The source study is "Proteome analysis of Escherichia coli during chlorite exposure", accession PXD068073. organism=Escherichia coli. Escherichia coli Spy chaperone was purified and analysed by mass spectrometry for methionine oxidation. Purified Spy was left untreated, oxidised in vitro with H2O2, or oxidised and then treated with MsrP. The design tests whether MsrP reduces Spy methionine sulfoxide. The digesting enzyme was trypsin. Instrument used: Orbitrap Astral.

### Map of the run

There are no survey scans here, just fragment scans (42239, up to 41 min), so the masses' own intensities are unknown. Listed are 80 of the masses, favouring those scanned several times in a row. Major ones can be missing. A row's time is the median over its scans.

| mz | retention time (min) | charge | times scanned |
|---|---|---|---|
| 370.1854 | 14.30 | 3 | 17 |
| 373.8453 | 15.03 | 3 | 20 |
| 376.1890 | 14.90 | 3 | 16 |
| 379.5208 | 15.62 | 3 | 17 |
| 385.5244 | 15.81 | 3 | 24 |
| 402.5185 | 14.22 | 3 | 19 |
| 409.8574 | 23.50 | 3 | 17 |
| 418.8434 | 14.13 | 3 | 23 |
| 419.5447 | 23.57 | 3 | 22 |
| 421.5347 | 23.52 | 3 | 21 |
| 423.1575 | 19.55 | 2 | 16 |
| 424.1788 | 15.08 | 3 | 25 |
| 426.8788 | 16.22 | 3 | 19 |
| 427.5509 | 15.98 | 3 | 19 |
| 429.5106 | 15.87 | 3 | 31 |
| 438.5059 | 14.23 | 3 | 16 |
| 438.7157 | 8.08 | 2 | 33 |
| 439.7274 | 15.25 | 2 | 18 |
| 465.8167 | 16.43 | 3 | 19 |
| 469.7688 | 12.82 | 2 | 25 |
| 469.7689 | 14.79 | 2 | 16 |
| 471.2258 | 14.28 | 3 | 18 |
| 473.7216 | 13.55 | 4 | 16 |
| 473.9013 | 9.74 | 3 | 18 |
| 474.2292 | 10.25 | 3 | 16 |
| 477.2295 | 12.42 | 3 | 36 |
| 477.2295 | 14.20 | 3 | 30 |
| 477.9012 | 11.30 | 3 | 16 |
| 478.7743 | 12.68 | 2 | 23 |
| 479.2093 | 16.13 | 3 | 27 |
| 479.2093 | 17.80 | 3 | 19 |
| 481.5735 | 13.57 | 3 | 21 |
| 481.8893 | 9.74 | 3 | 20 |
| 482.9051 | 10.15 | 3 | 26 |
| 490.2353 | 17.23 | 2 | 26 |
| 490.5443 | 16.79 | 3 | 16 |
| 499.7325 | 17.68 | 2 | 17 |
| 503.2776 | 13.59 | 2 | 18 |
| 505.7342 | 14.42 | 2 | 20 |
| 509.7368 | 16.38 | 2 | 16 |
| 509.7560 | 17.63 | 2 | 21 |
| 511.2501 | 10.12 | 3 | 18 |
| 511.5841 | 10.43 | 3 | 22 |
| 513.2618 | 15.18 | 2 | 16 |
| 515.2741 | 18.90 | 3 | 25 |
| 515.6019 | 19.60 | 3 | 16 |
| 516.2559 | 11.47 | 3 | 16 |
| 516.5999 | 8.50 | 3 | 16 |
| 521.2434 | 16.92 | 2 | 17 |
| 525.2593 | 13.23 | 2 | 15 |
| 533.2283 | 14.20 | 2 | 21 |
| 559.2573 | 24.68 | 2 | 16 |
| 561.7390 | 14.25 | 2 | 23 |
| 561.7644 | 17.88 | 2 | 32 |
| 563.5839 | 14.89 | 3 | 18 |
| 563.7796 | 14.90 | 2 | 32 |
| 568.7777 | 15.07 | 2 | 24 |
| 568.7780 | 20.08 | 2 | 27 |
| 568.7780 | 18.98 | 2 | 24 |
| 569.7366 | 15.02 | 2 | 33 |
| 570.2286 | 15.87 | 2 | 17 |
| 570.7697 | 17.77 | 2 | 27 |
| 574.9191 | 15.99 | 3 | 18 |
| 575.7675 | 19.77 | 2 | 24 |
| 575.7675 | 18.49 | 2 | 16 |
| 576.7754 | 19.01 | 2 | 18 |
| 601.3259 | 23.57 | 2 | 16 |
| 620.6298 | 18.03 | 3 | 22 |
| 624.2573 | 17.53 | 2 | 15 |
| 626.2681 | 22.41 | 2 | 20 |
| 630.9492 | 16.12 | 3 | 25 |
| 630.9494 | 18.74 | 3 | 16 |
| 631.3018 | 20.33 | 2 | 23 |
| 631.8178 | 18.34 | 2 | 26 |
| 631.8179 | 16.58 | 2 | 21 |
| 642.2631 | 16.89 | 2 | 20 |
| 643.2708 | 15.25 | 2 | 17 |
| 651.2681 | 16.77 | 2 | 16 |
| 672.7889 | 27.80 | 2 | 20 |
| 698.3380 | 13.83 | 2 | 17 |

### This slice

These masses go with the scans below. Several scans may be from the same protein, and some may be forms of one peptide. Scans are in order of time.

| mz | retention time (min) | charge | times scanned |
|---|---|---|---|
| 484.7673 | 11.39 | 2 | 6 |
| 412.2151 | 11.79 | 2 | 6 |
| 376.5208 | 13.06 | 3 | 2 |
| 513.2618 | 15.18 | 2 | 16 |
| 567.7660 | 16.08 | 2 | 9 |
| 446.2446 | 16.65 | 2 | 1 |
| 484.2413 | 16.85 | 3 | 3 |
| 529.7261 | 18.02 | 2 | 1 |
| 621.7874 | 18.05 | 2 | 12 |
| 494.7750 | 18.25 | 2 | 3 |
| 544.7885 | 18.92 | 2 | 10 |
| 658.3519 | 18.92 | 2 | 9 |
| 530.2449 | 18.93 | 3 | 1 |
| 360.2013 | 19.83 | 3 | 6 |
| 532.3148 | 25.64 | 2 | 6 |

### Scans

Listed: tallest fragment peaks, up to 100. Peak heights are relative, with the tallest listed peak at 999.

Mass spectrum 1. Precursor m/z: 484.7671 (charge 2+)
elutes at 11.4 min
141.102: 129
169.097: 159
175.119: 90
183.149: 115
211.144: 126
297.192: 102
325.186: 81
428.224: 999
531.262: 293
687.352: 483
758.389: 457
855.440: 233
Candidate: IPAGVGNGQR, confident, 99%
Fragment annotation: y(9)^2+ = 428.224 | y(7) = 687.352 | y(8) = 758.389 | y(5) = 531.262 | y(9) = 855.440 | int. PA = 169.097 | int. PA-CO = 141.102 | b(2) = 211.144 | a(2) = 183.149 | y(1) = 175.119 | int. PAGV = 325.186

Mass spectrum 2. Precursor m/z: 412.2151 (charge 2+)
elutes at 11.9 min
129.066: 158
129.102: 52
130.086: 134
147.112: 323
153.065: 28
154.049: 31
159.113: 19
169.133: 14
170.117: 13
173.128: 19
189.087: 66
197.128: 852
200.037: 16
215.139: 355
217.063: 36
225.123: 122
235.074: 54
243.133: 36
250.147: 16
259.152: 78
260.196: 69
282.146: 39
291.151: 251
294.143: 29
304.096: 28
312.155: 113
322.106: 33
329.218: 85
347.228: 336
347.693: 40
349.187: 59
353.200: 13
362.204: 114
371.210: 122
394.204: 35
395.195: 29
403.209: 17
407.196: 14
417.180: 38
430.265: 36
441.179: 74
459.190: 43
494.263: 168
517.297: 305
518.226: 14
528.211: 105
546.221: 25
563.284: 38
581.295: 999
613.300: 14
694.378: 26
Candidate: EISM[Oxidation]SIK, confident, 99%
Fragment annotation: y(5) = 581.295 | a(2) = 215.139 | y(3) = 347.228 | y(1) = 147.112 | y(5)-CH4SO = 517.297 | y(5)^2+ = 291.151 | y(4) = 494.263 | y(1)-NH3 = 130.086 | b(2)-H2O = 225.123 | b(3)-H2O = 312.155 | y(3)-H2O = 329.218 | y(5)-CH4SO^2+ = 259.152 | y(2) = 260.196 | int. SM[Oxidation] = 235.074 | y(1)-H2O = 129.102 | b(4)-H2O = 459.190 | y(6)^2+ = 347.693 | y(5)-H2O^2+ = 282.146 | y(5)-H2O = 563.284 | int. SM[Oxidation]-H2O = 217.063 | b(2) = 243.133 | y(4)-CH4SO = 430.265 | int. SM[Oxidation]S = 322.106 | int. SM[Oxidation]S-H2O = 304.096 | y(6) = 694.378 | b(5)-H2O = 546.221 | precursor-H2O^2+ = 403.209

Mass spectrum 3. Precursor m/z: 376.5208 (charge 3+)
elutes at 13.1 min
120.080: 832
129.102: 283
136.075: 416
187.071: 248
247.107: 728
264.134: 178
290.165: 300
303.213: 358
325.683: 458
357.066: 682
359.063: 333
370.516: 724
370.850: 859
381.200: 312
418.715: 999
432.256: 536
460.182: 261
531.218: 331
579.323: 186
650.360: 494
Candidate: QYGEAFEKR, confident, 99%
Fragment annotation: y(7)^2+ = 418.715 | precursor-H2O^3+ iso1 = 370.850 | imm F = 120.080 | precursor-H2O^3+ = 370.516 | y(3) = 432.256 | y(5) = 650.360 | y(5)^2+ = 325.683 | imm Y = 136.075 | y(2) = 303.213 | b(5)-H2O = 531.218 | y(6)-H2O^2+ = 381.200 | y(4)^2+ = 290.165 | b(4)-H2O = 460.182 | int. GE = 187.071 | y(4) = 579.323 | a(2) = 264.134

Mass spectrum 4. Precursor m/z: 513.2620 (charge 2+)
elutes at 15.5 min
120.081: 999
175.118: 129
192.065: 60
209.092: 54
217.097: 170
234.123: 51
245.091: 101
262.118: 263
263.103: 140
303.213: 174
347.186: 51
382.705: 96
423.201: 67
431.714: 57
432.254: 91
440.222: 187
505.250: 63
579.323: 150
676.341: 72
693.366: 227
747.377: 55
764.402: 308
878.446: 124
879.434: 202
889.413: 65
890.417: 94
Candidate: FNAM[Oxidation]KDKR, confident, 98%
Fragment annotation: imm F = 120.081 | y(6) = 764.402 | b(2) = 262.118 | y(5) = 693.366 | y(2) = 303.213 | y(1) = 175.118 | y(7) = 878.446 | b(2)-NH3 = 245.091 | y(6)^2+ = 382.705 | y(5)-NH3 = 676.341 | y(6)-NH3 = 747.377 | y(5)^2+ = 347.186 | a(2) = 234.123

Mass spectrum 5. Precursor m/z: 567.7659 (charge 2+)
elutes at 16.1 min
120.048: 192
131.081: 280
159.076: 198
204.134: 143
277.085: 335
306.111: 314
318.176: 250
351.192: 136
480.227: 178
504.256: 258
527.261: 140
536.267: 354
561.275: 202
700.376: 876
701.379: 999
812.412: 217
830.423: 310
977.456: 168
Candidate: SAM[Oxidation]EPVWNGK, confident, 99%
Fragment annotation: y(6) = 700.376 | int. M[Oxidation]E = 277.085 | b(3) = 306.111 | a(2) = 131.081 | y(4) = 504.256 | y(3) = 318.176 | b(2) = 159.076 | y(2) = 204.134

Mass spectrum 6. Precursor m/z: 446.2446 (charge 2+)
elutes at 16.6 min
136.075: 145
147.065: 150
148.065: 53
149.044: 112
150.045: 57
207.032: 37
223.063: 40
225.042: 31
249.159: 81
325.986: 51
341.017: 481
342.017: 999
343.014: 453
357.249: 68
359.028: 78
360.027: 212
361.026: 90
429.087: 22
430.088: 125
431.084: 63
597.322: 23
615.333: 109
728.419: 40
Candidate: YIEEPIK, probable, 90%
Fragment annotation: imm Y = 136.075 | y(5) = 615.333 | a(2) = 249.159 | y(3) = 357.249 | y(6) = 728.419 | y(5)-H2O = 597.322

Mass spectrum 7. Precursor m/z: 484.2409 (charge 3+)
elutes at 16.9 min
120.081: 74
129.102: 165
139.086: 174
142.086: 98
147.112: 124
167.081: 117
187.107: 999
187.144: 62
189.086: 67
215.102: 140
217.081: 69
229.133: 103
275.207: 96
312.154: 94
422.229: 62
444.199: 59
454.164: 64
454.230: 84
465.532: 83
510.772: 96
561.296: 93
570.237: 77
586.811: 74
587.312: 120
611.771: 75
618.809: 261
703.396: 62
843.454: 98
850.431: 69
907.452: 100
Candidate: DVDTLGM[Oxidation]ADIEKK, confident, 99%
Fragment annotation: a(2) = 187.107 | y(11)^2+ = 618.809 | y(1)-H2O = 129.102 | b(2) = 215.102 | y(1) = 147.112 | y(8) = 907.452 | y(8)-CH4SO = 843.454 | y(9)^2+ = 510.772 | y(2) = 275.207 | y(10)^2+ = 561.296 | y(8)^2+ = 454.230 | y(11)-CH4SO^2+ = 586.811 | int. DT = 217.081 | y(7) = 850.431 | int. DT-CO = 189.086 | y(8)-CH4SO^2+ = 422.229 | y(6) = 703.396

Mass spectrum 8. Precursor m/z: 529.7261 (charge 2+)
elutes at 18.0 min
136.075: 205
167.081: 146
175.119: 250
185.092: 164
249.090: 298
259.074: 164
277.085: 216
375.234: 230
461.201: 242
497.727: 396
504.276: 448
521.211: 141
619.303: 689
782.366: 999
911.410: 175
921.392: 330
Candidate: M[Oxidation]EYDESLR, confident, 99%
Fragment annotation: y(6) = 782.366 | y(5) = 619.303 | y(4) = 504.276 | precursor-CH4SO^2+ = 497.727 | a(2) = 249.090 | y(1) = 175.119 | y(3) = 375.234 | b(2) = 277.085 | imm Y = 136.075 | y(7) = 911.410 | b(2)-H2O = 259.074 | precursor-NH3^2+ = 521.211

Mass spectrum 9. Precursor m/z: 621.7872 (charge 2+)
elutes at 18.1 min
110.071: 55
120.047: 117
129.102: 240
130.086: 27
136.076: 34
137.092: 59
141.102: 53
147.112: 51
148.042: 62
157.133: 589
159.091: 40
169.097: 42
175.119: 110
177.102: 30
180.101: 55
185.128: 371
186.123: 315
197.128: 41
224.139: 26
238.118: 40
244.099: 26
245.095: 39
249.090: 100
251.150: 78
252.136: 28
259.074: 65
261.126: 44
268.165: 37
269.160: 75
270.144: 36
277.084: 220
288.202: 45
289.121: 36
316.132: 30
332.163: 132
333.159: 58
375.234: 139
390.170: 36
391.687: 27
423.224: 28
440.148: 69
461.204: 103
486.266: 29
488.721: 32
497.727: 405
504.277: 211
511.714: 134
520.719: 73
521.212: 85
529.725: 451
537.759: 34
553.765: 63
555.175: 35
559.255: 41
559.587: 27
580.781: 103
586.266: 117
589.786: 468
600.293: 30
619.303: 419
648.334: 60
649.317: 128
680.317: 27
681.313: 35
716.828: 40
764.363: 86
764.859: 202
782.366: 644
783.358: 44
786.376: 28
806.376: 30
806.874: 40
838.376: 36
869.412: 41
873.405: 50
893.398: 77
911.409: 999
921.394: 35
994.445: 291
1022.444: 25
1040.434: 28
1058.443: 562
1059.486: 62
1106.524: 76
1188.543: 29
Against scan 8, the neutral mass is about 184.12 Da heavier. Shared peaks include scan 8's y(1), y(3), y(4), y(5), y(6) and y(7). Moved by the same mass: scan 8's b(2) to 461.204 (b(4) here).
Candidate: ALM[Oxidation]EYDESLR, confident, 99%
Fragment annotation: y(7) = 911.409 | y(6) = 782.366 | a(2) = 157.133 | y(8) = 1058.443 | precursor-CH4SO^2+ = 589.786 | y(8)^2+ = 529.725 | y(5) = 619.303 | y(8)-CH4SO^2+ = 497.727 | b(2) = 185.128 | y(8)-CH4SO = 994.445 | int. M[Oxidation]E = 277.084 | y(4) = 504.277 | y(3) = 375.234 | b(3) = 332.163 | y(9)^2+ = 586.266 | y(1) = 175.119 | b(4) = 461.204 | int. M[Oxidation]E-CO = 249.090 | y(6)-H2O = 764.363 | y(8)-NH3^2+ = 521.212 | y(7)-H2O = 893.398 | y(8)-H2O^2+ = 520.719 | int. M[Oxidation]EY = 440.148 | int. M[Oxidation]E-H2O = 259.074 | y(2) = 288.202 | int. LM[Oxidation] = 261.126 | b(3)-CH4SO = 268.165 | int. LM[Oxidation]E = 390.170 | int. M[Oxidation]EYD = 555.175 | imm Y = 136.076 | y(4)-H2O = 486.266 | y(8)-H2O = 1040.434 | y(6)^2+ = 391.687

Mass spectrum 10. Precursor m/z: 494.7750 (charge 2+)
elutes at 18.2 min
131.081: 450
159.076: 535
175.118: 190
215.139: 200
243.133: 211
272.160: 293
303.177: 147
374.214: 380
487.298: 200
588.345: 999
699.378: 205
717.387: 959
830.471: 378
Candidate: SALETLAQR, confident, 99%
Fragment annotation: y(5) = 588.345 | y(6) = 717.387 | b(2) = 159.076 | a(2) = 131.081 | y(3) = 374.214 | y(7) = 830.471 | b(3) = 272.160 | int. LE = 243.133 | y(6)-H2O = 699.378 | int. TL = 215.139 | y(4) = 487.298 | y(1) = 175.118 | y(2) = 303.177

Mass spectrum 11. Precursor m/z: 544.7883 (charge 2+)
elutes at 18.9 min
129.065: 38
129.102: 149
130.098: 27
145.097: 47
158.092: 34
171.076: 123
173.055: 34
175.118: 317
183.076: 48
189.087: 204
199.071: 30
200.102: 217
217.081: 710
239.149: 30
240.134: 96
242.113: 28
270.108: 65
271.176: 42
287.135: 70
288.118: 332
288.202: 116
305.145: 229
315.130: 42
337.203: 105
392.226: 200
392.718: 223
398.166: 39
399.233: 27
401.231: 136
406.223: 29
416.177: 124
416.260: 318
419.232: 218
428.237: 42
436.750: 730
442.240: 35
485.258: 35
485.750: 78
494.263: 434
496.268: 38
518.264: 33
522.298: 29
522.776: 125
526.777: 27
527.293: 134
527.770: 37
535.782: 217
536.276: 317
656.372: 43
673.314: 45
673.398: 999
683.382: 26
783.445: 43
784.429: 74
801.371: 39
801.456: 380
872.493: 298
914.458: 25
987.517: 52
Candidate: DTANVATAAVR, probable, 90%
Fragment annotation: y(9)^2+ = 436.750 | b(2) = 217.081 | y(8) = 801.456 | b(3) = 288.118 | y(4) = 416.260 | precursor-NH3^2+ = 536.276 | y(1) = 175.118 | y(9) = 872.493 | y(8)-NH3^2+ = 392.718 | precursor-H2O^2+ = 535.782 | a(2) = 189.087 | y(8)-H2O^2+ = 392.226 | y(8)^2+ = 401.231 | y(8)-NH3 = 784.429 | int. TAN = 287.135 | b(3)-H2O = 270.108 | b(7) = 673.314 | y(8)-H2O = 783.445 | y(9)-NH3^2+ = 428.237 | y(1)-NH3 = 158.092 | b(2)-H2O = 199.071 | y(4)-NH3 = 399.233 | b(10) = 914.458

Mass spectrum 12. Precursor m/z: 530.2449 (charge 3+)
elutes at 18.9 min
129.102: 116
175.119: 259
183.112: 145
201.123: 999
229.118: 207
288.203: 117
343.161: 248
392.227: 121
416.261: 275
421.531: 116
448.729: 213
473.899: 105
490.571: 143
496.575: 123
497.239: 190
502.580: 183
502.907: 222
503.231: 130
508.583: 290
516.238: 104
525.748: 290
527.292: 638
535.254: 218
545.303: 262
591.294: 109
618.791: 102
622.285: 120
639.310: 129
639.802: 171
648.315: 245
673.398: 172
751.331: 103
Candidate: no peptide assigned

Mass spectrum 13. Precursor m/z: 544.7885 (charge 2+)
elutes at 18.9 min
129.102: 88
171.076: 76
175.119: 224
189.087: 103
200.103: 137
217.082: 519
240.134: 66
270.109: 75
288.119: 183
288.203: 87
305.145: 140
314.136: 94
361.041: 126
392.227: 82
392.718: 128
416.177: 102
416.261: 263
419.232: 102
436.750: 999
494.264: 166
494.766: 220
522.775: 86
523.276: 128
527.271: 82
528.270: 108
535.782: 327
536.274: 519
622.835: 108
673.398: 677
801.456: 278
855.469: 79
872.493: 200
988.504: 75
Same precursor as scan 11 and at about the same time. The peaks in common include scan 11's b(2), b(3), y(1), y(4), y(8), y(9) and y(9)^2+.
Candidate: DTANVATAAVR, probable, 90%
Fragment annotation: y(9)^2+ = 436.750 | precursor-NH3^2+ = 536.274 | b(2) = 217.082 | precursor-H2O^2+ = 535.782 | y(8) = 801.456 | y(4) = 416.261 | y(1) = 175.119 | y(9) = 872.493 | b(3) = 288.119 | y(8)-NH3^2+ = 392.718 | a(2) = 189.087 | y(8)-H2O^2+ = 392.227 | y(9)-NH3 = 855.469 | b(3)-H2O = 270.109

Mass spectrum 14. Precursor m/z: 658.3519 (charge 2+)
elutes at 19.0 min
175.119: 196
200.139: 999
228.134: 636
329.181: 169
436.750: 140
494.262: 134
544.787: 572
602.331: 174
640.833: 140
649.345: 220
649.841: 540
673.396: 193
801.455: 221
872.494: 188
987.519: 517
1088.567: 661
Candidate: NLTGKEADAALGR, probable, 85%
Fragment annotation: a(2) = 200.139 | y(11) = 1088.567 | b(2) = 228.134 | y(11)^2+ = 544.787 | precursor-NH3^2+ = 649.841 | y(10) = 987.519 | precursor-H2O^2+ = 649.345 | y(1) = 175.119 | b(3) = 329.181 | y(10)^2+ = 494.262

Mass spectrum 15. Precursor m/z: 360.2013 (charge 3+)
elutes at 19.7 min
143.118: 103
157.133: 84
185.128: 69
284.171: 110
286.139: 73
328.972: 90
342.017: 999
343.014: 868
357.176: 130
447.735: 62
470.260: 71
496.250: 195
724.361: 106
Candidate: IAGIN[Deamidated]IPDHK, confident, 98%
Fragment annotation: y(4) = 496.250 | int. AGIN[Deamidated] = 357.176 | y(2) = 284.171 | y(6) = 724.361 | a(2) = 157.133 | int. GIN[Deamidated] = 286.139 | b(5) = 470.260 | b(2) = 185.128 | y(8)^2+ = 447.735

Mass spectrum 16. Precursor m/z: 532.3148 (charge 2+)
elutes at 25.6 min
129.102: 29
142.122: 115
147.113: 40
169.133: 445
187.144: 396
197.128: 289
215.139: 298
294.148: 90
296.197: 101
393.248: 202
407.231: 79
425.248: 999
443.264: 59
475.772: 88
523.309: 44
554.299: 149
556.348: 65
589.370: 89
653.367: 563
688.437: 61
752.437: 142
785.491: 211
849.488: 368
Candidate: ITPVVFIM[Oxidation]K, confident, 99%
Fragment annotation: y(7)^2+ = 425.248 | y(5) = 653.367 | a(2) = 187.144 | y(7) = 849.488 | b(2) = 215.139 | b(2)-H2O = 197.128 | y(7)-CH4SO = 785.491 | b(4)-H2O = 393.248 | y(4) = 554.299 | y(6) = 752.437 | int. PVV = 296.197 | y(2) = 294.148 | y(5)-CH4SO = 589.370 | y(8)^2+ = 475.772 | y(3) = 407.231 | int. PVVFI = 556.348 | y(6)-CH4SO = 688.437 | int. PVVF = 443.264 | precursor-H2O^2+ = 523.309 | y(1) = 147.113 | y(1)-H2O = 129.102

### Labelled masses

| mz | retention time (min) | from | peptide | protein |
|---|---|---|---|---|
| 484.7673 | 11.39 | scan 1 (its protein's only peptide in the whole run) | IPAGVGNGQR | cbpA (rests on one peptide) |
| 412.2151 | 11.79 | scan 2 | EISM[Oxidation]SIK | rpsM |
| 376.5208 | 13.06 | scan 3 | QYGEAFEKR | sucB |
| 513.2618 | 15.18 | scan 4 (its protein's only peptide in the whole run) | FNAM[Oxidation]KDKR | prc (rests on one peptide) |
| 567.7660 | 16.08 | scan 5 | SAM[Oxidation]EPVWNGK | aceF |
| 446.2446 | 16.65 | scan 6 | YIEEPIK | srmB |
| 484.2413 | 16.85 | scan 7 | DVDTLGM[Oxidation]ADIEKK | sucB |
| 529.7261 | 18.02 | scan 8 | M[Oxidation]EYDESLR | rpsI |
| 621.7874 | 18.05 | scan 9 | ALM[Oxidation]EYDESLR | rpsI |
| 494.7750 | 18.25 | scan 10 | SALETLAQR | rpsG |
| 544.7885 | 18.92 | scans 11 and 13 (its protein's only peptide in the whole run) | DTANVATAAVR | histidine kinase (A0A9Q6ZAH1) (rests on one peptide) |
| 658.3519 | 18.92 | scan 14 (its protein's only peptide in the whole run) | NLTGKEADAALGR | glyA (rests on one peptide) |
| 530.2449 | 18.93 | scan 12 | unassigned | - |
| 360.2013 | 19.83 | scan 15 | IAGIN[Deamidated]IPDHK | rpsM |
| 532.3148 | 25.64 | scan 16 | ITPVVFIM[Oxidation]K | aceF |

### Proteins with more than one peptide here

- Scans 2 and 15: 2 peptides of Small ribosomal subunit protein uS13 (rpsM, P0A7T1). These scans cover residues 4-13 and 72-78 of its 118 residues.
- Scans 3 and 7: 2 peptides of Dihydrolipoyllysine-residue succinyltransferase component of 2-oxoglutarate dehydrogenase complex (sucB, P0AFG7). These scans cover residues 219-227 and 286-298 of its 405 residues.
- Scans 5 and 16: 2 peptides of Dihydrolipoyllysine-residue acetyltransferase component of pyruvate dehydrogenase complex (aceF, P06959). These scans cover residues 457-465 and 578-587 of its 630 residues.
- Scans 8 and 9: 2 peptides of Small ribosomal subunit protein uS9 (rpsI, P0A7X5). These scans cover residues 86-95 of its 130 residues.